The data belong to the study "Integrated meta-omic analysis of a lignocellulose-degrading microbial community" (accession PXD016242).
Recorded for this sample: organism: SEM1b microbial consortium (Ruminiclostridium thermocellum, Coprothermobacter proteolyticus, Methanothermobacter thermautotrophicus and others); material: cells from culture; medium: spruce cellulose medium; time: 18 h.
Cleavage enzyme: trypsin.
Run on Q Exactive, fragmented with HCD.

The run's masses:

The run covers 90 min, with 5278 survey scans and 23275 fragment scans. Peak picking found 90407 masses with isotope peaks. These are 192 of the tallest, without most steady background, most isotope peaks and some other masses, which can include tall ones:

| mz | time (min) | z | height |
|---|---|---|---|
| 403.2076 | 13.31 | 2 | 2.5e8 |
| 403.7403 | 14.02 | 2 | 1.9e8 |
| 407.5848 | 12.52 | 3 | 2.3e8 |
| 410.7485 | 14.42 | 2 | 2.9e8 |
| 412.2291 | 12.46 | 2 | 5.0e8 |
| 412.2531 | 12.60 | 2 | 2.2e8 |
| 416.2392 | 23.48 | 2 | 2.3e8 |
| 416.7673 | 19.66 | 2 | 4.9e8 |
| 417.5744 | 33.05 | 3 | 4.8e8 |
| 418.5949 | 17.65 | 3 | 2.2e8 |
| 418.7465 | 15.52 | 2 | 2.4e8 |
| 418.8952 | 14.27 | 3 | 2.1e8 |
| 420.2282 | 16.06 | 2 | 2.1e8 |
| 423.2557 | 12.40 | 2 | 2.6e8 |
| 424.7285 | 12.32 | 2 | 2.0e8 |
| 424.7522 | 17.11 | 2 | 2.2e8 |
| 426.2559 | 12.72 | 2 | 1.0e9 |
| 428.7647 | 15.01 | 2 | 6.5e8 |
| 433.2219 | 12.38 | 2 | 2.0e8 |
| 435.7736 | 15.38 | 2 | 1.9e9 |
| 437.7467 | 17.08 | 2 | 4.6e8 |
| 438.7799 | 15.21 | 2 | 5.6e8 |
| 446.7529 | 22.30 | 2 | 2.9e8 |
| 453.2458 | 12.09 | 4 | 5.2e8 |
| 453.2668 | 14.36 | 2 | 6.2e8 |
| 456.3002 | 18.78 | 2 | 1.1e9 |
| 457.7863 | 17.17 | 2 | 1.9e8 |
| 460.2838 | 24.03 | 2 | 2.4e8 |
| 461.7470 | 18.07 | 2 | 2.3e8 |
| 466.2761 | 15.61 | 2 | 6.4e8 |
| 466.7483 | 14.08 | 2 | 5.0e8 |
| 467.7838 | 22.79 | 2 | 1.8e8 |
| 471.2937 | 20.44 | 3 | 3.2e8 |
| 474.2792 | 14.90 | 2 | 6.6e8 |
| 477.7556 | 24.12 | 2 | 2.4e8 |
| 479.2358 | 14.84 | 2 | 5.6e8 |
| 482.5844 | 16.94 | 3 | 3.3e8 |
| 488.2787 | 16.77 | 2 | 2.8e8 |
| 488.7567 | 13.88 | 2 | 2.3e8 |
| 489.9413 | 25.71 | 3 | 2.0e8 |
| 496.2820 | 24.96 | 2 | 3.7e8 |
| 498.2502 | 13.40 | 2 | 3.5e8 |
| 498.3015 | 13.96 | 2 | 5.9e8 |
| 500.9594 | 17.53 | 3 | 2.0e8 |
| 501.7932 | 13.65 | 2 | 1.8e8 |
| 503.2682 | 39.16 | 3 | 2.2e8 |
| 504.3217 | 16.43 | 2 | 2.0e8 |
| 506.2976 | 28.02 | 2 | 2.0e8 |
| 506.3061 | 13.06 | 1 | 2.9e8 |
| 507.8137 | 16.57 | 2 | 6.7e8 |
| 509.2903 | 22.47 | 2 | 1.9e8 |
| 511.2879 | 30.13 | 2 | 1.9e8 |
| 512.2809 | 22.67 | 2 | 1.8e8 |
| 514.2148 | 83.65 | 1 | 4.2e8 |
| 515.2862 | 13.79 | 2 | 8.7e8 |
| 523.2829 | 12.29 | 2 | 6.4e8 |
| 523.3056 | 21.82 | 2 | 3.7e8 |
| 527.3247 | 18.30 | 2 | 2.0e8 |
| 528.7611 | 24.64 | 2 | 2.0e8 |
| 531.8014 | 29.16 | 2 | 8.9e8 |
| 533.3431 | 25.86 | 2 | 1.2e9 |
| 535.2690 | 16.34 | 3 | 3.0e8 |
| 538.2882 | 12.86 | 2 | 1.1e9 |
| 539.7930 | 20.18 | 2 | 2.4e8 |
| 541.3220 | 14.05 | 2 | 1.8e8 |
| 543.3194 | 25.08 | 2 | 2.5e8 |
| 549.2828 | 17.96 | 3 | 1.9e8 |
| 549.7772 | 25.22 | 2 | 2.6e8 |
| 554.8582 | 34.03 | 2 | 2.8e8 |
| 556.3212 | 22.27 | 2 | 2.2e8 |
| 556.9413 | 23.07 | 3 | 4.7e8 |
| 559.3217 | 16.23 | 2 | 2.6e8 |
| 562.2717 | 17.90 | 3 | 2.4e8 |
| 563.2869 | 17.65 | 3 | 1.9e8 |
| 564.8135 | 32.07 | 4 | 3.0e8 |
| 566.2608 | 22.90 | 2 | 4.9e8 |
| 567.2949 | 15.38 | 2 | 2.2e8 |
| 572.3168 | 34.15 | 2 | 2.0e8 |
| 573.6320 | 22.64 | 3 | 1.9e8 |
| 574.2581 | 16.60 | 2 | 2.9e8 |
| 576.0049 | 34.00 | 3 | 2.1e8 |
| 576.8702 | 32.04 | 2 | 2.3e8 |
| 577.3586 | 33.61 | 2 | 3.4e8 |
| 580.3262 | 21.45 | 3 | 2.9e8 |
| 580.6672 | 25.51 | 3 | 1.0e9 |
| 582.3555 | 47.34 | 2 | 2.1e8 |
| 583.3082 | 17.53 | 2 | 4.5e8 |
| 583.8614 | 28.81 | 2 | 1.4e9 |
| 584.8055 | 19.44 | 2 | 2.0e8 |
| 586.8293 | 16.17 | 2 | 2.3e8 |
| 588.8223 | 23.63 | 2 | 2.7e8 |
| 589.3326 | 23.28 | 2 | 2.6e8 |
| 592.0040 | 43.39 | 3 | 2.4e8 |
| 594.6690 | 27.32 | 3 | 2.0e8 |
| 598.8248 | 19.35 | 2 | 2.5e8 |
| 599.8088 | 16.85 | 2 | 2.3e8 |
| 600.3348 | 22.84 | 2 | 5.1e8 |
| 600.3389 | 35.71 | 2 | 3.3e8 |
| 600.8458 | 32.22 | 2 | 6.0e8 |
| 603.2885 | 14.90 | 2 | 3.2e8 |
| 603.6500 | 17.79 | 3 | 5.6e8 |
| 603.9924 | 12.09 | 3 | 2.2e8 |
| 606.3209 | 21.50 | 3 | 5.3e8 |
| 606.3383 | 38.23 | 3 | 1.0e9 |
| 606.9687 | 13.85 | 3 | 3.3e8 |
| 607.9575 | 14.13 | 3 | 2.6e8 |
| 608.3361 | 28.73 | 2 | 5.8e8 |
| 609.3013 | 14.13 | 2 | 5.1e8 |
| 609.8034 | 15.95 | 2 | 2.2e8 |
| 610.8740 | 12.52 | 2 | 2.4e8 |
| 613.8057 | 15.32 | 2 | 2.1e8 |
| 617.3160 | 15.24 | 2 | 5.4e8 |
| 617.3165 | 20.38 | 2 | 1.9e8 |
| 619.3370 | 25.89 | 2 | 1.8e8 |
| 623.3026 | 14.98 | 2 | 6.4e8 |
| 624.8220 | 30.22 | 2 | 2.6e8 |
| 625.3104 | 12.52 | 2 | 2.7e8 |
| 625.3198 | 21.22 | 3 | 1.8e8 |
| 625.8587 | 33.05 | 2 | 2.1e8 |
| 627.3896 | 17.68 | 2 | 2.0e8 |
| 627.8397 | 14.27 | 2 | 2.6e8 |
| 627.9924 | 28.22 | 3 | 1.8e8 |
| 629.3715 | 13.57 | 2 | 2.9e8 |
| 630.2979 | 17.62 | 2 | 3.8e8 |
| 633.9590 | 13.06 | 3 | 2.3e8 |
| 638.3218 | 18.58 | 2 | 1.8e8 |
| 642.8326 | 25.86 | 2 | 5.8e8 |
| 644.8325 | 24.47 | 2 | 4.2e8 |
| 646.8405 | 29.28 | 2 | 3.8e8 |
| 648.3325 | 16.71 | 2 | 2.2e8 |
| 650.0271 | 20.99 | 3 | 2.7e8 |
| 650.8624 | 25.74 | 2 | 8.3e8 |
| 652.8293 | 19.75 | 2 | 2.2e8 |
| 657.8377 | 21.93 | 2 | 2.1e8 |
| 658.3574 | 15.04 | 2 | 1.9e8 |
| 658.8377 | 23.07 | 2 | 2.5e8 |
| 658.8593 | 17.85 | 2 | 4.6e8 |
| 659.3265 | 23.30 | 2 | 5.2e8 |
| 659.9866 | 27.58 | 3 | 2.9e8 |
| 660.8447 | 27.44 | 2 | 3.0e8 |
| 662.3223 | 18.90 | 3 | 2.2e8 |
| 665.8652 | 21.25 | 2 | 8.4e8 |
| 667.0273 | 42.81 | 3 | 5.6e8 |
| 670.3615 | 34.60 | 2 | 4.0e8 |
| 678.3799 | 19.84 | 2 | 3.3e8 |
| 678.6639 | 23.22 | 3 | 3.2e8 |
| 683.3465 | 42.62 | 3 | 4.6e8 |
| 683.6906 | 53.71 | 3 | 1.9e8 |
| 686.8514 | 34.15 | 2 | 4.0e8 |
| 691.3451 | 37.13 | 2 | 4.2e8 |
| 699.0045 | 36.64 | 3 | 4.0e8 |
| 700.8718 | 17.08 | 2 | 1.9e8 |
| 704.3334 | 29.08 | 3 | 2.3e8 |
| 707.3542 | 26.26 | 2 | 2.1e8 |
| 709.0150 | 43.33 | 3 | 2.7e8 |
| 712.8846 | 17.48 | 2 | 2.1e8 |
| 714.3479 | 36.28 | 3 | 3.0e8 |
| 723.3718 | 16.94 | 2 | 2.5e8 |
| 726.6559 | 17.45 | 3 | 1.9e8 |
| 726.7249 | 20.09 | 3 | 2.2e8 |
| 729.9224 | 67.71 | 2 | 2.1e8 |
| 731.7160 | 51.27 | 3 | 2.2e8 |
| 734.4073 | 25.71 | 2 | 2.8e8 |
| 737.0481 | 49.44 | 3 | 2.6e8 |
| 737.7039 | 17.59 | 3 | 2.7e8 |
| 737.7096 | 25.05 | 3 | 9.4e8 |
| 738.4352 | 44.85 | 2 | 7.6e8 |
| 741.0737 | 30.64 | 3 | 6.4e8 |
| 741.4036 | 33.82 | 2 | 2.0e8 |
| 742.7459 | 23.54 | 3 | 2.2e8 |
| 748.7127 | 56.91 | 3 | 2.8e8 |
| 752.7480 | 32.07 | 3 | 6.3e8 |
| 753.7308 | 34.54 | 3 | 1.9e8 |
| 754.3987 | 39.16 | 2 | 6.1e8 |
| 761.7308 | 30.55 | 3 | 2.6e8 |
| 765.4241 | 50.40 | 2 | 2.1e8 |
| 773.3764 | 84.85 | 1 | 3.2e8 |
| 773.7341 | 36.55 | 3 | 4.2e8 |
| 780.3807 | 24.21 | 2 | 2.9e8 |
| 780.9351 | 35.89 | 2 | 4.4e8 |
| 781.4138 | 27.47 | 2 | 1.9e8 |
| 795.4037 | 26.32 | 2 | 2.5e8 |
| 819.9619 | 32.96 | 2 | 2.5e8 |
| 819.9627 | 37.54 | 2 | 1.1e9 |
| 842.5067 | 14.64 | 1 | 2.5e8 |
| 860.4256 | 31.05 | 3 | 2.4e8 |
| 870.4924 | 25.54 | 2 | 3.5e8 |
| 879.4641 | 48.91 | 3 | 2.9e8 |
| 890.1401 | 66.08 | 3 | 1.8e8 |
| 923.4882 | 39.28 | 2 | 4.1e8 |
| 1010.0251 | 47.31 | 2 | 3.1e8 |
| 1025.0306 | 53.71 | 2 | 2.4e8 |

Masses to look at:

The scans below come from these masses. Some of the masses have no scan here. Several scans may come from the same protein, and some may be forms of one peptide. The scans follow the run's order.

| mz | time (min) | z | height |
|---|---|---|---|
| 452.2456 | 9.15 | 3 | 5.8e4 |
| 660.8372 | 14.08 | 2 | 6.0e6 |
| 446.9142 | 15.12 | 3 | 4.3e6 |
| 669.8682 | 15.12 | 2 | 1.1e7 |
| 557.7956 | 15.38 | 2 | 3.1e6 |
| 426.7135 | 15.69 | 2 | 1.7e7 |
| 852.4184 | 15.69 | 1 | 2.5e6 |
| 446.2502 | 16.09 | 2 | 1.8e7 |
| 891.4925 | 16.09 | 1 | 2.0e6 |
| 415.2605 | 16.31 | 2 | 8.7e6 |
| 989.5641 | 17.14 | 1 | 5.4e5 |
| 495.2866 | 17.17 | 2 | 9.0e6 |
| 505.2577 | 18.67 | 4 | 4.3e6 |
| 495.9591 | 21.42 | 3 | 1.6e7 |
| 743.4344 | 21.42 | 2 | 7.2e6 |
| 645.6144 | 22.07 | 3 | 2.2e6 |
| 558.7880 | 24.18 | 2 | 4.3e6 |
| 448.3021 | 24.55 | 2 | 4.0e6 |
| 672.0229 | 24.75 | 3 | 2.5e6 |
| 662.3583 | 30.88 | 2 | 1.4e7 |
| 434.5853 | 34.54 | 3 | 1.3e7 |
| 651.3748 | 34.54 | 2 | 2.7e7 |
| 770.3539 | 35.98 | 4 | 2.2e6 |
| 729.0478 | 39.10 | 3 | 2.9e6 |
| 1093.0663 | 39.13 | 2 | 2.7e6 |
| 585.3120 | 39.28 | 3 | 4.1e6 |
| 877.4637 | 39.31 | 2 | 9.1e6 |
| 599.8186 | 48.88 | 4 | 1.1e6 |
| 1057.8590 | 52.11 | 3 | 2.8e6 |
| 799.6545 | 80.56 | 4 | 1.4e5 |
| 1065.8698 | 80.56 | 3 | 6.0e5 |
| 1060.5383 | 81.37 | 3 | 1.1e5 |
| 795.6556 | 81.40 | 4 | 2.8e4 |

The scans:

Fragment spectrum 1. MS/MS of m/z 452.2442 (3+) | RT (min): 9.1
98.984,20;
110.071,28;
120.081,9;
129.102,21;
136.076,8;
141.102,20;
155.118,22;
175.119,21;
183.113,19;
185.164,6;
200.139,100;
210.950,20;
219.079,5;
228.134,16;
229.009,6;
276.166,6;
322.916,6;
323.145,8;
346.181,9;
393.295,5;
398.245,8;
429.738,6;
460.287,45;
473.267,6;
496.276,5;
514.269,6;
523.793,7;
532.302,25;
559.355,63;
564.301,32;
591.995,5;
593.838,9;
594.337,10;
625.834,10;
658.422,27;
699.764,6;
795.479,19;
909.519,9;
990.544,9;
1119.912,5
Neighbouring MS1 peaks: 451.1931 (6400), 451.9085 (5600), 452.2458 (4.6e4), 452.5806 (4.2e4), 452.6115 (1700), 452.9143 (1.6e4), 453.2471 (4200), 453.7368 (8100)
ID: NIM[Oxidation]ANHVVAITR
Estimated confidence: 90%
From: Methyl-coenzyme M reductase II subunit beta (mrtB, P21111, Methanothermobacter thermautotrophicus)
Marked peaks:
* 175.119 = y1 +R
* 276.166 = y2 +T
* 460.287 = y4 +AI
* 559.355 = y5 +V
* 658.422 = y6 +V
* 795.479 = y7 +H
* 398.245 = y7²⁺
* 909.519 = y8 +N
* 564.301 = y10²⁺ +M[Oxidation]A
* 228.134 = b2 +NI
* 532.302 = y10-CH4SO²⁺
* 200.139 = a2
* 219.079 = internal M[Oxidation]A
* 323.145 = internal ANH
* 110.071 = immonium H

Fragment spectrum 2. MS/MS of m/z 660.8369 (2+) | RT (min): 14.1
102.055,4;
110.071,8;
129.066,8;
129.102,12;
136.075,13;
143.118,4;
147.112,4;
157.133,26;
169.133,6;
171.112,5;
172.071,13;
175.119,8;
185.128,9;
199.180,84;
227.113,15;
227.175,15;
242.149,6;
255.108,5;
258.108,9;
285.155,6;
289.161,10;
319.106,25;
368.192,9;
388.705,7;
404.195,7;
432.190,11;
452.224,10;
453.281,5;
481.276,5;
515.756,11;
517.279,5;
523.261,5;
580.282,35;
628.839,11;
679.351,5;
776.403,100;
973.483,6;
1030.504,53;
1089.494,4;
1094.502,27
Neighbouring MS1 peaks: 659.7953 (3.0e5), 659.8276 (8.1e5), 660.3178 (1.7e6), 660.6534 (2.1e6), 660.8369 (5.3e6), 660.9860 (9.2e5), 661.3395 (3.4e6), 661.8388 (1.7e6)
ID: IIGGGM[Oxidation]PVGAYGGR
Estimated confidence: 99%
From: Glutamate-1-semialdehyde 2,1-aminomutase (hemL, A3DIF3, Acetivibrio thermocellus)
Marked peaks:
* 175.119 = y1 +R
* 289.161 = y3 +GG
* 452.224 = y4 +Y
* 523.261 = y5 +A
* 580.282 = y6 +G
* 679.351 = y7 +V
* 776.403 = y8 +P
* 388.705 = y8²⁺
* 1094.502 = y12
* 227.175 = b2 +II
* 973.483 = y11-CH4SO
* 1030.504 = y12-CH4SO
* 481.276 = b6-CH4SO
* 199.180 = a2
* 628.839 = parent-CH4SO²⁺
* 129.066 = internal GA
* 143.118 = internal IG-CO
* 171.112 = internal IG
* 172.071 = internal GGG
* 285.155 = internal IGGG
* 319.106 = internal GGGM[Oxidation]
* 136.075 = immonium Y

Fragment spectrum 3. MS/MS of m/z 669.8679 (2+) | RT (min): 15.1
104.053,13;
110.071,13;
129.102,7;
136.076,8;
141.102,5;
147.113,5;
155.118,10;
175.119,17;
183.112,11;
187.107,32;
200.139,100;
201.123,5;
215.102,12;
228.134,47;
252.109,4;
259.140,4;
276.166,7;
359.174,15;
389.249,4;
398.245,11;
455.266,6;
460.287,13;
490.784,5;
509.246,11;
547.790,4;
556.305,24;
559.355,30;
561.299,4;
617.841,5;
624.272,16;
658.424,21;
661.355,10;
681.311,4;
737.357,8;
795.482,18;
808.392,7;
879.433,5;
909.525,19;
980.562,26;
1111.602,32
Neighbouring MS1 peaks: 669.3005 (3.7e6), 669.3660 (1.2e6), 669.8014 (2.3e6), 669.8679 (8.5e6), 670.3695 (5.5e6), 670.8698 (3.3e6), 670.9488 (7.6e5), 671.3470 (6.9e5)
Relative to scan 1, the neutral mass is about 15.99 Da lighter. Shared peaks include that scan's y1, y2, y4, y5, y6, y7, y7²⁺ and y8. Moved by the same mass, divided by the ion's charge: that scan's y10²⁺ to 556.305.
ID: NIMANHVVAITR
Estimated confidence: 99%
From: Methyl-coenzyme M reductase II subunit beta (mrtB, P21111, Methanothermobacter thermautotrophicus)
Marked peaks:
* 175.119 = y1 +R
* 276.166 = y2 +T
* 389.249 = y3 +I
* 460.287 = y4 +A
* 559.355 = y5 +V
* 658.424 = y6 +V
* 795.482 = y7 +H
* 398.245 = y7²⁺
* 909.525 = y8 +N
* 455.266 = y8²⁺
* 980.562 = y9 +A
* 490.784 = y9²⁺
* 1111.602 = y10 +M
* 556.305 = y10²⁺
* 228.134 = b2 +NI
* 359.174 = b3 +M
* 681.311 = b6 +ANH
* 259.140 = y2-NH3
* 547.790 = y10-NH3²⁺
* 200.139 = a2
* 661.355 = parent-NH3²⁺
* 252.109 = internal NH
* 104.053 = immonium M
* 110.071 = immonium H

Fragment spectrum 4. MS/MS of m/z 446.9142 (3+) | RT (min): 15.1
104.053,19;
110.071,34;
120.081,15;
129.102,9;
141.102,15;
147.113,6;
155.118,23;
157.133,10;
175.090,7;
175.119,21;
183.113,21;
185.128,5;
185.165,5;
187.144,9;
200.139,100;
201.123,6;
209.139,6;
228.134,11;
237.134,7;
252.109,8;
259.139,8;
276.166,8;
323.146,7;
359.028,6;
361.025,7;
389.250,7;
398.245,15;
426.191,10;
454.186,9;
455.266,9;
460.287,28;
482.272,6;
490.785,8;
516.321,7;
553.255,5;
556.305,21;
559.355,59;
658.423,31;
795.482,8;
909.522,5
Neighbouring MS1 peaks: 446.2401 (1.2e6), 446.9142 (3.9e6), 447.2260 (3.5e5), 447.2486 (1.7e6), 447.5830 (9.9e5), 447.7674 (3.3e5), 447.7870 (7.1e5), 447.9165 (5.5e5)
The same neutral mass as scan 3, at another charge and at about the same time. Shared peaks include scan 3's y5, y6, y7, y7²⁺, y8, y8²⁺, y9²⁺ and y10²⁺.
ID: NIMANHVVAITR
Estimated confidence: 99%
From: Methyl-coenzyme M reductase II subunit beta (mrtB, P21111, Methanothermobacter thermautotrophicus)
Marked peaks:
* 175.119 = y1 +R
* 276.166 = y2 +T
* 389.250 = y3 +I
* 460.287 = y4 +A
* 559.355 = y5 +V
* 658.423 = y6 +V
* 795.482 = y7 +H
* 398.245 = y7²⁺
* 909.522 = y8 +N
* 455.266 = y8²⁺
* 490.785 = y9²⁺ +A
* 556.305 = y10²⁺ +M
* 228.134 = b2 +NI
* 259.139 = y2-NH3
* 482.272 = y9-NH3²⁺
* 200.139 = a2
* 157.133 = internal AI-CO
* 185.128 = internal AI
* 209.139 = internal HV-CO
* 237.134 = internal HV
* 252.109 = internal NH
* 323.146 = internal ANH
* 454.186 = internal MANH
* 104.053 = immonium M
* 110.071 = immonium H

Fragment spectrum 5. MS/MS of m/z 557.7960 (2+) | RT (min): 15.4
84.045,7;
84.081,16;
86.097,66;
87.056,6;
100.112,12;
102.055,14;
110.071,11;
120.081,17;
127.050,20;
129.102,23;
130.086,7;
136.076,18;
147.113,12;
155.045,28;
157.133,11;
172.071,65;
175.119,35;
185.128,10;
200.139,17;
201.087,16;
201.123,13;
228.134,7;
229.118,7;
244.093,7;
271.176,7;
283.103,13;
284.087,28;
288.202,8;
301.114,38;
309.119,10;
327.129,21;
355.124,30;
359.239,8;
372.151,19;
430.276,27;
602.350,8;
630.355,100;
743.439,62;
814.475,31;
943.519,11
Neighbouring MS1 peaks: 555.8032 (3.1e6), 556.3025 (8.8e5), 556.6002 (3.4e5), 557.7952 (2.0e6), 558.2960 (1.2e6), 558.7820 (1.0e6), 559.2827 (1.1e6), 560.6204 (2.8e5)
ID: GNEAIAEAALR
Estimated confidence: 95%
From: Pyruvate flavodoxin/ferredoxin oxidoreductase domain protein (Cthe_0866, A3DDS1, Acetivibrio thermocellus)
Marked peaks:
* 175.119 = y1 +R
* 288.202 = y2 +L
* 359.239 = y3 +A
* 430.276 = y4 +A
* 630.355 = y6 +AE
* 743.439 = y7 +I
* 814.475 = y8 +A
* 943.519 = y9 +E
* 172.071 = b2 +GN
* 301.114 = b3 +E
* 372.151 = b4 +A
* 271.176 = y2-NH3
* 155.045 = b2-NH3
* 283.103 = b3-H2O
* 284.087 = b3-NH3
* 355.124 = b4-NH3
* 157.133 = internal AI-CO
* 185.128 = internal AI
* 201.087 = internal EA
* 244.093 = internal NE
* 84.045 = immonium E-H2O
* 86.097 = immonium L/I
* 87.056 = immonium N
* 102.055 = immonium E

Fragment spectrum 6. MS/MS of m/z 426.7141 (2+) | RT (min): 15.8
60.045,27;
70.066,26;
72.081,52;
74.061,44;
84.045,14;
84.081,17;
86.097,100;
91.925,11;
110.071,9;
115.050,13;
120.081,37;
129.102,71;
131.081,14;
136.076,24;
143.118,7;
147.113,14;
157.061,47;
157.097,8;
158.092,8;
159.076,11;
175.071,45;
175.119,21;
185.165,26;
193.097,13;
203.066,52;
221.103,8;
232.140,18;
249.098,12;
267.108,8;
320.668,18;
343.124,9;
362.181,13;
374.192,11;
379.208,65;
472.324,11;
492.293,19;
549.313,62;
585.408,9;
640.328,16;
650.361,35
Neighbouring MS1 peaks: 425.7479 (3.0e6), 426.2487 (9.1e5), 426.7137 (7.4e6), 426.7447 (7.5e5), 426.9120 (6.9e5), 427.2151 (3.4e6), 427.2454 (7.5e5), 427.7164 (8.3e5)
ID: SDTGLFGR
Estimated confidence: 99%
From: Glutamate-1-semialdehyde 2,1-aminomutase (hemL, A3DIF3, Acetivibrio thermocellus)
Marked peaks:
* 175.119 = y1 +R
* 232.140 = y2 +G
* 379.208 = y3 +F
* 492.293 = y4 +L
* 549.313 = y5 +G
* 650.361 = y6 +T
* 203.066 = b2 +SD
* 158.092 = y1-NH3
* 362.181 = y3-NH3
* 374.192 = y7-H2O²⁺
* 343.124 = b4-H2O
* 60.045 = a1
* 175.071 = a2
* 131.081 = internal TG-CO
* 159.076 = internal TG
* 74.061 = immonium T
* 86.097 = immonium L/I
* 120.081 = immonium F

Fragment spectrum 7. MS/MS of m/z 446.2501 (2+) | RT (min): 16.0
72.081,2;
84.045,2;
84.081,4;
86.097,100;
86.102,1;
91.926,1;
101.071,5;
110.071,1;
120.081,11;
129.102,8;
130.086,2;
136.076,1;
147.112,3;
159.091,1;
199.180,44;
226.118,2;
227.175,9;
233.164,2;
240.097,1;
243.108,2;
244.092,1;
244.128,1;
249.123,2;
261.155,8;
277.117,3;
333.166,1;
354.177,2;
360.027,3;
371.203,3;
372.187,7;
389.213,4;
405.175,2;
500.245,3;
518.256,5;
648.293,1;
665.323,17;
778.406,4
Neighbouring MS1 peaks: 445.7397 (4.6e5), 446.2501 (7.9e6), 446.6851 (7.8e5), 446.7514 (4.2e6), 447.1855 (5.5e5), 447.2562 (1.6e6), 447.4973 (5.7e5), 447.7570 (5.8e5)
ID: LLFEQNK
Estimated confidence: 99%
From: Glutamate-1-semialdehyde 2,1-aminomutase (hemL, A3DIF3, Acetivibrio thermocellus)
Marked peaks:
* 147.112 = y1 +K
* 261.155 = y2 +N
* 389.213 = y3 +Q
* 518.256 = y4 +E
* 665.323 = y5 +F
* 333.166 = y5²⁺
* 778.406 = y6 +L
* 227.175 = b2 +LL
* 129.102 = y1-H2O
* 130.086 = y1-NH3
* 244.128 = y2-NH3
* 371.203 = y3-H2O
* 372.187 = y3-NH3
* 500.245 = y4-H2O
* 648.293 = y5-NH3
* 199.180 = a2
* 243.108 = internal QN
* 249.123 = internal FE-CO
* 277.117 = internal FE
* 405.175 = internal FEQ
* 84.045 = immonium E-H2O
* 84.081 = immonium K-NH3
* 86.097 = immonium L/I
* 101.071 = immonium Q
* 120.081 = immonium F

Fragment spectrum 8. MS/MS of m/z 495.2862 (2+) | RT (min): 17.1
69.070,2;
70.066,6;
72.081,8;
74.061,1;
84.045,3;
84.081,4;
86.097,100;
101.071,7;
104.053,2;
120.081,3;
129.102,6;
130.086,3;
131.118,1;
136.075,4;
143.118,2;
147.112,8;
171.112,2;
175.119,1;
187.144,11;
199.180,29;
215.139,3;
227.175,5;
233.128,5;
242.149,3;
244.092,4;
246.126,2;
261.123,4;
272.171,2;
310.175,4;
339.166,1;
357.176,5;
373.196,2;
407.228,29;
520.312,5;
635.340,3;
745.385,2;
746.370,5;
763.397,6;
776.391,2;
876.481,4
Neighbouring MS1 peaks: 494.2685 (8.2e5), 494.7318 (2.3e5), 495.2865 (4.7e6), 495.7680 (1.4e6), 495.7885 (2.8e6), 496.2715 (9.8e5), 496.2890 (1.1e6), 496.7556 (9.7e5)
ID: IIQDLIM[Oxidation]K
Estimated confidence: 99%
From: UPF0309 protein TEPIRE1_2171 (TEPIRE1_2171, F4LQY8, Tepidanaerobacter acetatoxydans)
Marked peaks:
* 147.112 = y1 +K
* 407.228 = y3 +IM[Oxidation]
* 520.312 = y4 +L
* 635.340 = y5 +D
* 763.397 = y6 +Q
* 876.481 = y7 +I
* 227.175 = b2 +II
* 129.102 = y1-H2O
* 130.086 = y1-NH3
* 745.385 = y6-H2O
* 746.370 = y6-NH3
* 373.196 = y6-H2O²⁺
* 199.180 = a2
* 242.149 = internal IQ
* 244.092 = internal QD
* 261.123 = internal IM[Oxidation]
* 357.176 = internal IQD
* 84.045 = immonium Q-NH3
* 84.081 = immonium K-NH3
* 86.097 = immonium L/I
* 101.071 = immonium Q
* 104.053 = immonium M

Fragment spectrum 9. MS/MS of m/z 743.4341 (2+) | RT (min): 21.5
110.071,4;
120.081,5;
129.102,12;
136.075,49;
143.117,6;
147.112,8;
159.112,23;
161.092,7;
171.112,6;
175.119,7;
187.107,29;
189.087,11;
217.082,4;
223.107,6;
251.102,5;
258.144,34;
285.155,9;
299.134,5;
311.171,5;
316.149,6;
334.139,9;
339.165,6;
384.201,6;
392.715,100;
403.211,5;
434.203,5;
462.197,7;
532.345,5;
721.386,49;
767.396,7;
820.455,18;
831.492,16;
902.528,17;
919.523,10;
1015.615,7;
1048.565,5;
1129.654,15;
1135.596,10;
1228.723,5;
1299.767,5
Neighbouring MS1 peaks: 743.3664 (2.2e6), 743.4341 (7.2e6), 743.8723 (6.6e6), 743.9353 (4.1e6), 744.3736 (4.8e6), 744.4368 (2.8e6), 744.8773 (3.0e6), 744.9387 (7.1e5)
ID: SVAVNLAGIEGSLKK
Estimated confidence: 99%
From: Methyl-coenzyme M reductase II subunit beta (mrtB, P21111, Methanothermobacter thermautotrophicus)
Marked peaks:
* 147.112 = y1 +K
* 532.345 = y5
* 831.492 = y8 +GIE
* 902.528 = y9 +A
* 1015.615 = y10 +L
* 1129.654 = y11 +N
* 1228.723 = y12 +V
* 1299.767 = y13 +A
* 187.107 = b2 +SV
* 258.144 = b3 +A
* 129.102 = y1-H2O
* 159.112 = a2
* 285.155 = internal AVN

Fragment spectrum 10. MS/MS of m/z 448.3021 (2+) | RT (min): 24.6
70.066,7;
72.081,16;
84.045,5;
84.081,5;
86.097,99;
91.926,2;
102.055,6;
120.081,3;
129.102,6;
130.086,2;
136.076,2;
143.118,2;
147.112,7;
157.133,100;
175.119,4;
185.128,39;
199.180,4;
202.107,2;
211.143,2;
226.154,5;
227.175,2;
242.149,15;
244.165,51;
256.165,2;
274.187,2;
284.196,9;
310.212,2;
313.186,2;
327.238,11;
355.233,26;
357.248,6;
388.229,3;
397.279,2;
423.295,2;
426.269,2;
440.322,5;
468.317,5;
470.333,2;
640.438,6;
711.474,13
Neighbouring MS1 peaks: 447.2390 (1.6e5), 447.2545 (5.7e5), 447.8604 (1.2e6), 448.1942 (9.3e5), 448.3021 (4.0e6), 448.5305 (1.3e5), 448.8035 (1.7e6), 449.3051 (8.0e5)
ID: QLLAIPLK
Estimated confidence: 75%
Could also be: QLLAILPK (confidence 20%)
Two adjacent residues could be the other way round.
From: Radical SAM superfamily protein (SAMN05660923_01671, A0A1H2YN44, Tepidimicrobium xylanilyticum), if the peptide is right
Marked peaks, assuming the first:
* 147.112 = y1 +K
* 357.248 = y3 +PL
* 470.333 = y4 +I
* 242.149 = b2 +QL
* 355.233 = b3 +L
* 426.269 = b4 +A
* 129.102 = y1-H2O
* 130.086 = y1-NH3
* 327.238 = a3
* 70.066 = immonium P
* 84.045 = immonium Q-NH3
* 84.081 = immonium K-NH3
* 86.097 = immonium L/I

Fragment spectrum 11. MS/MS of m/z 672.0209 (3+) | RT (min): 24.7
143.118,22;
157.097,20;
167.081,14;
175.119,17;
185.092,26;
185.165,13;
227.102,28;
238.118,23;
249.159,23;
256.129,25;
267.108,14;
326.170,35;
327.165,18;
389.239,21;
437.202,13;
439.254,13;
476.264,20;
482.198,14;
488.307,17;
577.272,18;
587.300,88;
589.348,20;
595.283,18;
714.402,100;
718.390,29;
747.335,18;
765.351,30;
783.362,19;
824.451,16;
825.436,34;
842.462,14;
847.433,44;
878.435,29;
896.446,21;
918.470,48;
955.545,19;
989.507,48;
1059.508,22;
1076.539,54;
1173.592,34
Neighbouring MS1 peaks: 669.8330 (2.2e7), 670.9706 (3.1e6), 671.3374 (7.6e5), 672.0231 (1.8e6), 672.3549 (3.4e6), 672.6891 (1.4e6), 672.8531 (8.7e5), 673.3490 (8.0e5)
ID: EHNTITSIYIQPEVLEK
Estimated confidence: 99%
From: Pyruvate flavodoxin/ferredoxin oxidoreductase domain protein (Cthe_0866, A3DDS1, Acetivibrio thermocellus)
Marked peaks:
* 389.239 = y3 +LEK
* 488.307 = y4 +V
* 714.402 = y6 +PE
* 842.462 = y7 +Q
* 955.545 = y8 +I
* 267.108 = b2 +EH
* 482.198 = b4 +NT
* 595.283 = b5 +I
* 783.362 = b7 +TS
* 896.446 = b8 +I
* 1059.508 = b9 +Y
* 824.451 = y7-H2O
* 825.436 = y7-NH3
* 577.272 = b5-H2O
* 765.351 = b7-H2O
* 878.435 = b8-H2O
* 326.170 = internal PEV
* 439.254 = internal PEVL

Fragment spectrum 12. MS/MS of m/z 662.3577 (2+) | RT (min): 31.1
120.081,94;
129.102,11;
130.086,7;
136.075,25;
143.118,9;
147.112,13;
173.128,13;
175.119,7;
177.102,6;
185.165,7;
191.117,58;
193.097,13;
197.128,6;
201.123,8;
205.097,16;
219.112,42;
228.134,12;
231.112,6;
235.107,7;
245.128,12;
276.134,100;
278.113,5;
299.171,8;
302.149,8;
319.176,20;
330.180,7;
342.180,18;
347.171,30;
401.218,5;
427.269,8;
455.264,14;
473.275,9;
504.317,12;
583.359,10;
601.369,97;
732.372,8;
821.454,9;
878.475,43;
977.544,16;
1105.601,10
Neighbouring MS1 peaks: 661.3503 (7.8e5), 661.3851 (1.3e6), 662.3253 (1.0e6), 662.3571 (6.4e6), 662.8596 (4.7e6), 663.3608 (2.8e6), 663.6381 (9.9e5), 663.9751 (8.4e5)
ID: AFGAVGGYPPFIK
Estimated confidence: 99%
From: Glutamate-1-semialdehyde 2,1-aminomutase (hemL, A3DIF3, Acetivibrio thermocellus)
Marked peaks:
* 147.112 = y1 +K
* 504.317 = y4 +PFI
* 601.369 = y5 +P
* 821.454 = y7 +GY
* 878.475 = y8 +G
* 977.544 = y9 +V
* 1105.601 = y11 +GA
* 219.112 = b2 +AF
* 276.134 = b3 +G
* 347.171 = b4 +A
* 129.102 = y1-H2O
* 130.086 = y1-NH3
* 191.117 = a2
* 319.176 = a4
* 177.102 = internal FG-CO
* 205.097 = internal FG
* 228.134 = internal GAV
* 245.128 = internal PF
* 278.113 = internal GGY
* 342.180 = internal PPF
* 455.264 = internal PPFI
* 120.081 = immonium F
* 136.075 = immonium Y

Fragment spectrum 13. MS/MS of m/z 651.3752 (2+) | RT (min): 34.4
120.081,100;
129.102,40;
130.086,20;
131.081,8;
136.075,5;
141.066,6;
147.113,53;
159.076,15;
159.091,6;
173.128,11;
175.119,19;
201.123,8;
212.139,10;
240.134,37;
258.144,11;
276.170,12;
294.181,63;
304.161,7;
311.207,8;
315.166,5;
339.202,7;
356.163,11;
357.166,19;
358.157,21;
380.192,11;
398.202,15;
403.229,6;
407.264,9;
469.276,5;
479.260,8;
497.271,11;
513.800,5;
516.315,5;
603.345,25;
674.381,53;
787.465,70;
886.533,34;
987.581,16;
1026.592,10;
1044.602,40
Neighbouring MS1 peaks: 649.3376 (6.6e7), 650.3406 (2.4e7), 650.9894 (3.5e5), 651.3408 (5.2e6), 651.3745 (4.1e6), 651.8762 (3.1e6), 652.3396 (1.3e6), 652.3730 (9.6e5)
ID: GTVGTVIASLVER
Estimated confidence: 99%
From: Methyl-coenzyme M reductase II subunit beta (mrtB, P21111, Methanothermobacter thermautotrophicus)
Marked peaks:
* 175.119 = y1 +R
* 304.161 = y2 +E
* 403.229 = y3 +V
* 516.315 = y4 +L
* 603.345 = y5 +S
* 674.381 = y6 +A
* 787.465 = y7 +I
* 886.533 = y8 +V
* 987.581 = y9 +T
* 1044.602 = y10 +G
* 159.076 = b2 +GT
* 258.144 = b3 +V
* 315.166 = b4 +G
* 1026.592 = y10-H2O
* 513.800 = y10-H2O²⁺
* 141.066 = b2-H2O
* 240.134 = b3-H2O
* 398.202 = b5-H2O
* 497.271 = b6-H2O
* 131.081 = a2
* 173.128 = internal TV-CO
* 201.123 = internal TV

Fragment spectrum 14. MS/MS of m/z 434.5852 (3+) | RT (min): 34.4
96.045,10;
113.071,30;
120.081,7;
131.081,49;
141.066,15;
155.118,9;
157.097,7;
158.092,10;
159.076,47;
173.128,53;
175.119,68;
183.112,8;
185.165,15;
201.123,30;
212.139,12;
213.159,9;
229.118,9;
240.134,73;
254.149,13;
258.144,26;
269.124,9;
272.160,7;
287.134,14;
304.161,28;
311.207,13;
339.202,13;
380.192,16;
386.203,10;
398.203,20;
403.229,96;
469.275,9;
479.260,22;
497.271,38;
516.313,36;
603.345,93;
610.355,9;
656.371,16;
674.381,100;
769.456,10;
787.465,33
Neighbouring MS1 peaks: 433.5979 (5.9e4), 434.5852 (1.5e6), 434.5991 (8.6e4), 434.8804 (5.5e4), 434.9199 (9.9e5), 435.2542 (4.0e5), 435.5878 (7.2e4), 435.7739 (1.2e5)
Same neutral mass as scan 13, in a different charge state and at about the same time. Recurring here: scan 13's b3, y1, y2, y3, y4, y5, y6 and y7.
ID: GTVGTVIASLVER
Estimated confidence: 99%
From: Methyl-coenzyme M reductase II subunit beta (mrtB, P21111, Methanothermobacter thermautotrophicus)
Marked peaks:
* 175.119 = y1 +R
* 304.161 = y2 +E
* 403.229 = y3 +V
* 516.313 = y4 +L
* 603.345 = y5 +S
* 674.381 = y6 +A
* 787.465 = y7 +I
* 159.076 = b2 +GT
* 258.144 = b3 +V
* 158.092 = y1-NH3
* 287.134 = y2-NH3
* 386.203 = y3-NH3
* 656.371 = y6-H2O
* 769.456 = y7-H2O
* 141.066 = b2-H2O
* 240.134 = b3-H2O
* 398.203 = b5-H2O
* 497.271 = b6-H2O
* 610.355 = b7-H2O
* 131.081 = a2
* 157.097 = internal VG
* 173.128 = internal TV-CO
* 183.112 = internal TV-H2O
* 185.165 = internal VI-CO
* 201.123 = internal TV
* 213.159 = internal VI
* 229.118 = internal VE
* 254.149 = internal IAS-H2O
* 272.160 = internal IAS

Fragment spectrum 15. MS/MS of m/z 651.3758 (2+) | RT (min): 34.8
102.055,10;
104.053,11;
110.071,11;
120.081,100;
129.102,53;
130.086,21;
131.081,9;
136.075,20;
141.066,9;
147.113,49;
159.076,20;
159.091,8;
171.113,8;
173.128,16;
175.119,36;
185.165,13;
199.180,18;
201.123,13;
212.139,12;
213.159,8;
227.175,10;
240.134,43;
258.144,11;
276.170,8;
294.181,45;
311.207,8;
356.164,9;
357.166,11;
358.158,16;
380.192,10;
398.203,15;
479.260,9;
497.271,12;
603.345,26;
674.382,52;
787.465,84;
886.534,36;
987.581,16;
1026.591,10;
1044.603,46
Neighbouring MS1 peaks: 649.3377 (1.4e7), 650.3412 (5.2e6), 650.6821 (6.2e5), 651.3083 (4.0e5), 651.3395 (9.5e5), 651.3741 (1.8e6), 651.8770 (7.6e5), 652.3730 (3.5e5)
Same precursor as scan 13 and at about the same time. Shared peaks include scan 13's b3, y1, y5, y6, y7, y8, y9 and y10.
ID: GTVGTVIASLVER
Estimated confidence: 99%
From: Methyl-coenzyme M reductase II subunit beta (mrtB, P21111, Methanothermobacter thermautotrophicus)
Marked peaks:
* 175.119 = y1 +R
* 603.345 = y5
* 674.382 = y6 +A
* 787.465 = y7 +I
* 886.534 = y8 +V
* 987.581 = y9 +T
* 1044.603 = y10 +G
* 159.076 = b2 +GT
* 258.144 = b3 +V
* 1026.591 = y10-H2O
* 141.066 = b2-H2O
* 240.134 = b3-H2O
* 398.203 = b5-H2O
* 497.271 = b6-H2O
* 131.081 = a2
* 173.128 = internal TV-CO
* 185.165 = internal VI-CO
* 201.123 = internal TV
* 213.159 = internal VI
* 102.055 = immonium E

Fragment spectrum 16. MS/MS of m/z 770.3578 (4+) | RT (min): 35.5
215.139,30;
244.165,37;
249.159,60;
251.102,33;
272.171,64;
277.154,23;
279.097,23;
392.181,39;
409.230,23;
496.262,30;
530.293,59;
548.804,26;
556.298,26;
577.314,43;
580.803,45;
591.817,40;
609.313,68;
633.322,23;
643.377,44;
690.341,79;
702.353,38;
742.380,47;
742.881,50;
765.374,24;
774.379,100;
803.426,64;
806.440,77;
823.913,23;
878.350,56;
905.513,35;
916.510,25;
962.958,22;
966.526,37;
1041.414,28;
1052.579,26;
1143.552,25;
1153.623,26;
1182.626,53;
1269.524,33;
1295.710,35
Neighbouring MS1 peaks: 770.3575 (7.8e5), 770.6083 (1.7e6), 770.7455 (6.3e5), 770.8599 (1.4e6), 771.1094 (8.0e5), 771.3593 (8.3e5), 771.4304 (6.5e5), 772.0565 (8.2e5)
ID: IYDADGNEYIDYVGSWGPM[Oxidation]ILGHSHPR
Estimated confidence: 99%
From: Glutamate-1-semialdehyde 2,1-aminomutase (hemL, A3DIF3, Acetivibrio thermocellus)
Marked peaks:
* 272.171 = y2 +PR
* 409.230 = y3 +H
* 496.262 = y4 +S
* 633.322 = y5 +H
* 690.341 = y6 +G
* 803.426 = y7 +L
* 916.510 = y8 +I
* 580.803 = y10²⁺ +PM[Oxidation]
* 609.313 = y11²⁺ +G
* 702.353 = y12²⁺ +W
* 774.379 = y14²⁺ +GS
* 823.913 = y15²⁺ +V
* 962.958 = y17²⁺ +DY
* 277.154 = b2 +IY
* 392.181 = b3 +D
* 878.350 = b8
* 1041.414 = b9 +Y
* 1269.524 = b11 +ID
* 548.804 = y10-CH4SO²⁺
* 1153.623 = y11-CH4SO
* 577.314 = y11-CH4SO²⁺
* 742.380 = y14-CH4SO²⁺
* 765.374 = y14-H2O²⁺
* 249.159 = a2
* 251.102 = internal YD-CO
* 279.097 = internal YD
* 742.881 = y14-CH4SO²⁺ isotope

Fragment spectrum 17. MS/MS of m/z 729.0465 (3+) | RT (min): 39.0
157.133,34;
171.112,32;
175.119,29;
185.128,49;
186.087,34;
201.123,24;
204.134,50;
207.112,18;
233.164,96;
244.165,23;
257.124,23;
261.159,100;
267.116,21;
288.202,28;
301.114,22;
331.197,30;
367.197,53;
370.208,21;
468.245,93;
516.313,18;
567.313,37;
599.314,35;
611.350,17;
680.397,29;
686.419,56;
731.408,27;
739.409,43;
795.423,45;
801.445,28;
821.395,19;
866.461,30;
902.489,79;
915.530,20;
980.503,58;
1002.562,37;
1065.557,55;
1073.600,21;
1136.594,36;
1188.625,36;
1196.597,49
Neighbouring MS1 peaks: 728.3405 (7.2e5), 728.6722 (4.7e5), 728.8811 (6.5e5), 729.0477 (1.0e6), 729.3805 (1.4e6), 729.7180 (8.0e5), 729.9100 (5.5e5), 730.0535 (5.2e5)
ID: LAIGGAQQYFGVNADLVTYGK
Estimated confidence: 99%
From: Glutamate-1-semialdehyde 2,1-aminomutase (hemL, A3DIF3, Acetivibrio thermocellus)
Marked peaks:
* 204.134 = y2 +GK
* 367.197 = y3 +Y
* 468.245 = y4 +T
* 567.313 = y5 +V
* 680.397 = y6 +L
* 795.423 = y7 +D
* 866.461 = y8 +A
* 980.503 = y9 +N
* 1136.594 = y11 +GV
* 185.128 = b2 +LA
* 611.350 = b7
* 739.409 = b8 +Q
* 157.133 = a2
* 186.087 = internal NA
* 201.123 = internal VT
* 257.124 = internal QQ
* 301.114 = internal NAD
Probably co-isolated: IGVDASAITWLSPK, charge 2, m/z 729.40; its peaks: b2 171.112, y2 244.165, y3 331.197, y6 731.408, y8 915.530, y9 1002.562, y10 1073.600, y11 1188.625

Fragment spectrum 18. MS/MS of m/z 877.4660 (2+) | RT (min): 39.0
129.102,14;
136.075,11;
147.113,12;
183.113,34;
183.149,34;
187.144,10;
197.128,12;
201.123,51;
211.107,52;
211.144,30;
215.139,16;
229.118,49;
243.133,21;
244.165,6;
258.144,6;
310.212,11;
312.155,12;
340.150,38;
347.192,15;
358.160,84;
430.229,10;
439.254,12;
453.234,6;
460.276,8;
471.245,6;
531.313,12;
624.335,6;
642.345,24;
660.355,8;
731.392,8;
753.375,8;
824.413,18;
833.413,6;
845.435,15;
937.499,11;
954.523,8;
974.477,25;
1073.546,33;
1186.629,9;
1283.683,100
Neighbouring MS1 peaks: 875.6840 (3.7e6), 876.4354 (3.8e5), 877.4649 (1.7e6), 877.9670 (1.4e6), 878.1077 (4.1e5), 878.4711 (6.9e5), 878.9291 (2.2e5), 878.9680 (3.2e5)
ID: EVELPIVENAEAIAEK
Estimated confidence: 99%
From: Methyl-coenzyme M reductase II subunit beta (mrtB, P21111, Methanothermobacter thermautotrophicus)
Marked peaks:
* 147.113 = y1 +K
* 347.192 = y3 +AE
* 460.276 = y4 +I
* 531.313 = y5 +A
* 660.355 = y6 +E
* 731.392 = y7 +A
* 845.435 = y8 +N
* 974.477 = y9 +E
* 1073.546 = y10 +V
* 1186.629 = y11 +I
* 1283.683 = y12 +P
* 642.345 = y12²⁺
* 229.118 = b2 +EV
* 358.160 = b3 +E
* 471.245 = b4 +L
* 129.102 = y1-H2O
* 258.144 = y2-H2O
* 211.107 = b2-H2O
* 340.150 = b3-H2O
* 453.234 = b4-H2O
* 201.123 = a2
* 183.149 = internal LP-CO
* 211.144 = internal LP
* 215.139 = internal EL-CO
* 243.133 = internal EL
* 310.212 = internal PIV
* 439.254 = internal VELP
* 624.335 = internal PIVENA

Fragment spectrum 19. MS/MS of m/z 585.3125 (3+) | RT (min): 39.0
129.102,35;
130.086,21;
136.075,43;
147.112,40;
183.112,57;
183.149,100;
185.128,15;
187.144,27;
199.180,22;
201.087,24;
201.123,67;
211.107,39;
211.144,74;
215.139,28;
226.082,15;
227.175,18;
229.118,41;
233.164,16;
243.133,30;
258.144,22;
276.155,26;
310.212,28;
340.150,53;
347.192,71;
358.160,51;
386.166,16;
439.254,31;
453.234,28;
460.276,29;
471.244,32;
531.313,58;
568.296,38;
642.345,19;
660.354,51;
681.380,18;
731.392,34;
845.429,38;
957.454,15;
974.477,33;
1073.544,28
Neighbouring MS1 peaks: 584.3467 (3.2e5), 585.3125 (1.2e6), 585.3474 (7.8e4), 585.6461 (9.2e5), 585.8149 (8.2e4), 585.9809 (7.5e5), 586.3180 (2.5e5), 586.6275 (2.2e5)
Same neutral mass as scan 18, in a different charge state and at about the same time. Recurring here: scan 18's y4, y5, y6, y7, y8, y9, y10 and y12²⁺.
ID: EVELPIVENAEAIAEK
Estimated confidence: 99%
From: Methyl-coenzyme M reductase II subunit beta (mrtB, P21111, Methanothermobacter thermautotrophicus)
Marked peaks:
* 147.112 = y1 +K
* 276.155 = y2 +E
* 347.192 = y3 +A
* 460.276 = y4 +I
* 531.313 = y5 +A
* 660.354 = y6 +E
* 731.392 = y7 +A
* 845.429 = y8 +N
* 974.477 = y9 +E
* 1073.544 = y10 +V
* 642.345 = y12²⁺ +PI
* 229.118 = b2 +EV
* 358.160 = b3 +E
* 471.244 = b4 +L
* 568.296 = b5 +P
* 681.380 = b6 +I
* 129.102 = y1-H2O
* 130.086 = y1-NH3
* 258.144 = y2-H2O
* 957.454 = y9-NH3
* 211.107 = b2-H2O
* 340.150 = b3-H2O
* 453.234 = b4-H2O
* 201.123 = a2
* 183.149 = internal LP-CO
* 185.128 = internal AI
* 201.087 = internal AE
* 211.144 = internal LP
* 215.139 = internal EL-CO
* 243.133 = internal EL
* 310.212 = internal PIV
* 386.166 = internal NAEA
* 439.254 = internal VELP

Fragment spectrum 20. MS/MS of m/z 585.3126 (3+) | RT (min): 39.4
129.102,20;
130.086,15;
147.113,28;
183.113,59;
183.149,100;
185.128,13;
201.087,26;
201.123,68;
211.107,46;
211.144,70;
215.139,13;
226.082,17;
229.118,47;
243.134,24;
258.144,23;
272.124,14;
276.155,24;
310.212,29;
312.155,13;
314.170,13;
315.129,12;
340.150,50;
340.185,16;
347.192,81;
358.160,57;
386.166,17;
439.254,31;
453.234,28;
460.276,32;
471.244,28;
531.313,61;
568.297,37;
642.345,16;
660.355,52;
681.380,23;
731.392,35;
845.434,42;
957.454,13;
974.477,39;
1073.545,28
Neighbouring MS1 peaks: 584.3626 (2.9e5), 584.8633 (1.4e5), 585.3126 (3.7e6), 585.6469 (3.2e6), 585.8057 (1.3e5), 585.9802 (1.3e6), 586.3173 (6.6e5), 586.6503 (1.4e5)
Same precursor as scan 19 and at about the same time. The peaks in common include that scan's y4, y5, y6, y7, y8, y9, y10 and y12²⁺.
ID: EVELPIVENAEAIAEK
Estimated confidence: 99%
From: Methyl-coenzyme M reductase II subunit beta (mrtB, P21111, Methanothermobacter thermautotrophicus)
Marked peaks:
* 147.113 = y1 +K
* 276.155 = y2 +E
* 347.192 = y3 +A
* 460.276 = y4 +I
* 531.313 = y5 +A
* 660.355 = y6 +E
* 731.392 = y7 +A
* 845.434 = y8 +N
* 974.477 = y9 +E
* 1073.545 = y10 +V
* 642.345 = y12²⁺ +PI
* 229.118 = b2 +EV
* 358.160 = b3 +E
* 471.244 = b4 +L
* 568.297 = b5 +P
* 681.380 = b6 +I
* 129.102 = y1-H2O
* 130.086 = y1-NH3
* 258.144 = y2-H2O
* 957.454 = y9-NH3
* 211.107 = b2-H2O
* 340.150 = b3-H2O
* 453.234 = b4-H2O
* 201.123 = a2
* 183.149 = internal LP-CO
* 185.128 = internal AI
* 201.087 = internal AE
* 211.144 = internal LP
* 215.139 = internal EL-CO
* 243.134 = internal EL
* 272.124 = internal AEA
* 310.212 = internal PIV
* 314.170 = internal EAI
* 315.129 = internal ENA
* 340.185 = internal ELP
* 386.166 = internal NAEA
* 439.254 = internal VELP

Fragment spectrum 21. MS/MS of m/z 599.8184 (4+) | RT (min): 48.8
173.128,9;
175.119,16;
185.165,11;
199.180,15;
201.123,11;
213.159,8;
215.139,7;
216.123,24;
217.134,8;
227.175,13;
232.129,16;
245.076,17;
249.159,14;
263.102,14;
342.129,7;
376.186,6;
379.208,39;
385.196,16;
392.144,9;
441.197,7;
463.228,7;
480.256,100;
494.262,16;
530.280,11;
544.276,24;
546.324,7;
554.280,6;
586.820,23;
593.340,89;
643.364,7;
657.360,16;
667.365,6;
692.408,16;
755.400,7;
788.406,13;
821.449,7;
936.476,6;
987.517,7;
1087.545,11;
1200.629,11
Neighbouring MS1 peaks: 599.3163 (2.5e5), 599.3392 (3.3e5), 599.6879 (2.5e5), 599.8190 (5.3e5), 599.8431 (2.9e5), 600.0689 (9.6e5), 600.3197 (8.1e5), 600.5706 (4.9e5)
ID: KLC[Carbamidomethyl]DKEEALLIFDEVITGFR
Estimated confidence: 99%
From: Glutamate-1-semialdehyde 2,1-aminomutase (hemL, A3DIF3, Acetivibrio thermocellus)
Marked peaks:
* 175.119 = y1 +R
* 379.208 = y3 +GF
* 480.256 = y4 +T
* 593.340 = y5 +I
* 692.408 = y6 +V
* 821.449 = y7 +E
* 936.476 = y8 +D
* 1087.545 = b9
* 544.276 = b9²⁺
* 1200.629 = b10 +L
* 657.360 = b11²⁺ +I
* 788.406 = b13²⁺ +FD
* 463.228 = y4-NH3
* 185.165 = internal VI-CO
* 199.180 = internal LL-CO
* 213.159 = internal VI
* 215.139 = internal IT
* 227.175 = internal LL
* 245.076 = internal DE
* 263.102 = internal FD
* 376.186 = internal IFD
* 392.144 = internal FDE

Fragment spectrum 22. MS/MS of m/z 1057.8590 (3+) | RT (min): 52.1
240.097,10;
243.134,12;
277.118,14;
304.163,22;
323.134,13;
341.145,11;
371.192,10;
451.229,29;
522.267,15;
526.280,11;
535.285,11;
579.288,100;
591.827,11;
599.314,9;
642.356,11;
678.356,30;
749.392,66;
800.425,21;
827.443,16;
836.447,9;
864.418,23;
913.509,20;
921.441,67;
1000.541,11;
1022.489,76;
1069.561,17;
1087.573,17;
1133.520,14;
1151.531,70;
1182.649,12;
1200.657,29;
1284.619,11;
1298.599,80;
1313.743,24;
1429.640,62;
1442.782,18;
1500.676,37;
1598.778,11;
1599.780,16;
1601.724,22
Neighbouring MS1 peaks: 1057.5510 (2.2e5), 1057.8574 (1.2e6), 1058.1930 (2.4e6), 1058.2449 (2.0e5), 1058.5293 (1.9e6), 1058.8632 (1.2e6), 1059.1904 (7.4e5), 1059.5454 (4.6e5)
ID: KNTLNASALSSILEQTAMFETGDAVGAFER
Estimated confidence: 99%
From: Methyl-coenzyme M reductase II subunit beta (mrtB, P21111, Methanothermobacter thermautotrophicus)
Marked peaks:
* 304.163 = y2 +ER
* 451.229 = y3 +F
* 522.267 = y4 +A
* 579.288 = y5 +G
* 678.356 = y6 +V
* 749.392 = y7 +A
* 864.418 = y8 +D
* 921.441 = y9 +G
* 1022.489 = y10 +T
* 1151.531 = y11 +E
* 1298.599 = y12 +F
* 1429.640 = y13 +M
* 1500.676 = y14 +A
* 1601.724 = y15 +T
* 642.356 = b6
* 800.425 = b8 +SA
* 913.509 = b9 +L
* 1000.541 = b10 +S
* 1087.573 = b11 +S
* 1200.657 = b12 +I
* 1313.743 = b13 +L
* 1442.782 = b14 +E
* 836.447 = b16²⁺ +QT
* 1133.520 = y11-H2O
* 1069.561 = b11-H2O
* 535.285 = b11-H2O²⁺
* 1182.649 = b12-H2O
* 591.827 = b12-H2O²⁺
* 827.443 = b16-H2O²⁺
* 243.134 = internal LE
* 277.118 = internal FE
* 371.192 = internal LEQ

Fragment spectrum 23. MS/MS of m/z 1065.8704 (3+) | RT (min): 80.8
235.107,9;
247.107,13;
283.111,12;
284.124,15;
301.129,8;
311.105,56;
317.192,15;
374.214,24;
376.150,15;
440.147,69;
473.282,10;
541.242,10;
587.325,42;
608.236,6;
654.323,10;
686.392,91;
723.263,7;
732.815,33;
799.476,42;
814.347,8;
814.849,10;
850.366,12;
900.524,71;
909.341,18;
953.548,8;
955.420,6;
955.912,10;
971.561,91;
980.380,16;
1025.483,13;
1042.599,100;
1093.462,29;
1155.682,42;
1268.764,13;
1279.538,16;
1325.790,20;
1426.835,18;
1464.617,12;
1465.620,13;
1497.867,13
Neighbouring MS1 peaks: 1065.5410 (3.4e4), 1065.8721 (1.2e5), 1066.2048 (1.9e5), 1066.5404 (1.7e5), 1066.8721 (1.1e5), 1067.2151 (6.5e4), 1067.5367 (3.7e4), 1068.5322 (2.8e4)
ID: M[Oxidation]YEPADWALWNAYAATGLLAATIVNVGAAR
Estimated confidence: 99%
From: Methyl-coenzyme M reductase II subunit beta (mrtB, P21111, Methanothermobacter thermautotrophicus)
Marked peaks:
* 317.192 = y3 +AAR
* 374.214 = y4 +G
* 473.282 = y5 +V
* 587.325 = y6 +N
* 686.392 = y7 +V
* 799.476 = y8 +I
* 900.524 = y9 +T
* 971.561 = y10 +A
* 1042.599 = y11 +A
* 1155.682 = y12 +L
* 1268.764 = y13 +L
* 1325.790 = y14 +G
* 1426.835 = y15 +T
* 1497.867 = y16 +A
* 311.105 = b2 +M[Oxidation]Y
* 440.147 = b3 +E
* 608.236 = b5 +PA
* 723.263 = b6 +D
* 909.341 = b7 +W
* 980.380 = b8 +A
* 1093.462 = b9 +L
* 1279.538 = b10 +W
* 1464.617 = b12 +NA
* 953.548 = y10-H2O
* 247.107 = b2-CH4SO
* 376.150 = b3-CH4SO
* 283.111 = a2
* 235.107 = internal AY
* 284.124 = internal PAD
* 301.129 = internal WN
* 541.242 = internal PADWA
* 654.323 = internal PADWAL
* 1465.620 = b12 isotope

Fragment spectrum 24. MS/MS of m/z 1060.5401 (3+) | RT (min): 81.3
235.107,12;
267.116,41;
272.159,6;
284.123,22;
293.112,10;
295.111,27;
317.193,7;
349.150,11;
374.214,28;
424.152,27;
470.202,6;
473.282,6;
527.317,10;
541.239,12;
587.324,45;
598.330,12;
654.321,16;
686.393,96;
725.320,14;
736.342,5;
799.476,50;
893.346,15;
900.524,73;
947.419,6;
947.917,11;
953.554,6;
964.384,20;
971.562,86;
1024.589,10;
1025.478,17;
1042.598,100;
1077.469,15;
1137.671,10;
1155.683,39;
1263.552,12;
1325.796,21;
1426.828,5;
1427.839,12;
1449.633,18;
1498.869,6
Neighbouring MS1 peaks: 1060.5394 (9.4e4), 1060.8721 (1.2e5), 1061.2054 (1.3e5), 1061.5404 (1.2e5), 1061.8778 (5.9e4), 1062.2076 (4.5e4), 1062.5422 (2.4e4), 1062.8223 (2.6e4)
Against scan 23, the neutral mass is about 15.99 Da lighter. Shared peaks include that scan's y7, y8, y9, y10, y11, y12, y14 and y15. Shifted by that mass: scan 23's b2 to 295.111, b3 to 424.152, b7 to 893.346, b8 to 964.384, b9 to 1077.469.
ID: MYEPADWALWNAYAATGLLAATIVNVGAAR
Estimated confidence: 99%
From: Methyl-coenzyme M reductase II subunit beta (mrtB, P21111, Methanothermobacter thermautotrophicus)
Marked peaks:
* 317.193 = y3 +AAR
* 374.214 = y4 +G
* 473.282 = y5 +V
* 587.324 = y6 +N
* 686.393 = y7 +V
* 799.476 = y8 +I
* 900.524 = y9 +T
* 971.562 = y10 +A
* 1042.598 = y11 +A
* 1155.683 = y12 +L
* 1325.796 = y14 +GL
* 1426.828 = y15 +T
* 295.111 = b2 +MY
* 424.152 = b3 +E
* 893.346 = b7
* 964.384 = b8 +A
* 1077.469 = b9 +L
* 1263.552 = b10 +W
* 953.554 = y10-H2O
* 1024.589 = y11-H2O
* 1137.671 = y12-H2O
* 267.116 = a2
* 235.107 = internal AY
* 272.159 = internal TGL
* 284.123 = internal PAD
* 293.112 = internal YE
* 349.150 = internal NAY
* 470.202 = internal PADW
* 541.239 = internal PADWA
* 654.321 = internal PADWAL

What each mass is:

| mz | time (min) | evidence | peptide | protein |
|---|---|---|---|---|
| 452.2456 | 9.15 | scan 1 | NIM[Oxidation]ANHVVAITR | mrtB |
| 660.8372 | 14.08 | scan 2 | IIGGGM[Oxidation]PVGAYGGR | hemL |
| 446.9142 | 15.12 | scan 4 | NIMANHVVAITR | mrtB |
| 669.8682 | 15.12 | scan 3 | NIMANHVVAITR | mrtB |
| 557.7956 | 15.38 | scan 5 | GNEAIAEAALR | Pyruvate flavodoxin/ferredoxin oxidoreductase domain protein (A3DDS1) |
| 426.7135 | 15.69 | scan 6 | SDTGLFGR | hemL |
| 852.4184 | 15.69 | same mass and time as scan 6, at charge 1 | SDTGLFGR | hemL |
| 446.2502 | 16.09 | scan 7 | LLFEQNK | hemL |
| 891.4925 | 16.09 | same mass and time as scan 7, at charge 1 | LLFEQNK | hemL |
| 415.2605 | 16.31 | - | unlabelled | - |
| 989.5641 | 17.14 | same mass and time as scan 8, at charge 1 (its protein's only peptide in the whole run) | IIQDLIM[Oxidation]K | UPF0309 protein TEPIRE1_2171 (F4LQY8) (rests on one peptide) |
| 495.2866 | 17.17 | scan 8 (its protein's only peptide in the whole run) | IIQDLIM[Oxidation]K | UPF0309 protein TEPIRE1_2171 (F4LQY8) (rests on one peptide) |
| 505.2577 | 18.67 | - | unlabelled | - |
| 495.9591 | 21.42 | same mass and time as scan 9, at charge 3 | SVAVNLAGIEGSLKK | mrtB |
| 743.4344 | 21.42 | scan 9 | SVAVNLAGIEGSLKK | mrtB |
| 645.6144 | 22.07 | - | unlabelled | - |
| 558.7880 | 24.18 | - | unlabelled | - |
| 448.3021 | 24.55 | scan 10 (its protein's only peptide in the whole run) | QLLAIPLK (uncertain) | Radical SAM superfamily protein (A0A1H2YN44), if the peptide is right (rests on one peptide) |
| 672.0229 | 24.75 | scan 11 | EHNTITSIYIQPEVLEK | Pyruvate flavodoxin/ferredoxin oxidoreductase domain protein (A3DDS1) |
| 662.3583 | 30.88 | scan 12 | AFGAVGGYPPFIK | hemL |
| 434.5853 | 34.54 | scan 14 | GTVGTVIASLVER | mrtB |
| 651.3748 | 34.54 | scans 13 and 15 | GTVGTVIASLVER | mrtB |
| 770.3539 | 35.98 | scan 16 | IYDADGNEYIDYVGSWGPM[Oxidation]ILGHSHPR | hemL |
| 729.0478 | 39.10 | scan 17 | LAIGGAQQYFGVNADLVTYGK | hemL |
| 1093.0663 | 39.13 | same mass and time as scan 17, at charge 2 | LAIGGAQQYFGVNADLVTYGK | hemL |
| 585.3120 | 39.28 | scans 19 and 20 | EVELPIVENAEAIAEK | mrtB |
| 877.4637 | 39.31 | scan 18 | EVELPIVENAEAIAEK | mrtB |
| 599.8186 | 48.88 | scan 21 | KLC[Carbamidomethyl]DKEEALLIFDEVITGFR | hemL |
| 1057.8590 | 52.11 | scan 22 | KNTLNASALSSILEQTAMFETGDAVGAFER | mrtB |
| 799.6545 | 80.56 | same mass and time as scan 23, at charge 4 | M[Oxidation]YEPADWALWNAYAATGLLAATIVNVGAAR | mrtB |
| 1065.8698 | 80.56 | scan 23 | M[Oxidation]YEPADWALWNAYAATGLLAATIVNVGAAR | mrtB |
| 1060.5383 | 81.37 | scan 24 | MYEPADWALWNAYAATGLLAATIVNVGAAR | mrtB |
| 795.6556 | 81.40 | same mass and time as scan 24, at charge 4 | MYEPADWALWNAYAATGLLAATIVNVGAAR | mrtB |

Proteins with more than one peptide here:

- Scans 1, 3, 4, 9, 13, 14, 15, 18, 19, 20, 22, 23 and 24: 6 peptides of Methyl-coenzyme M reductase II subunit beta (mrtB, P21111, Methanothermobacter thermautotrophicus). These scans cover residues 45-59, 73-88, 194-235, 262-274 and 293-322 of its 443 residues.
- Scans 2, 6, 7, 12, 16, 17 and 21: 7 peptides of Glutamate-1-semialdehyde 2,1-aminomutase (hemL, A3DIF3, Acetivibrio thermocellus). These scans cover residues 27-39, 46-72, 191-197, 227-281 and 371-378 of its 427 residues.
- Scans 5 and 11: 2 peptides of Pyruvate flavodoxin/ferredoxin oxidoreductase domain protein (Cthe_0866, A3DDS1, Acetivibrio thermocellus). These scans cover residues 3-13 and 199-215 of its 346 residues.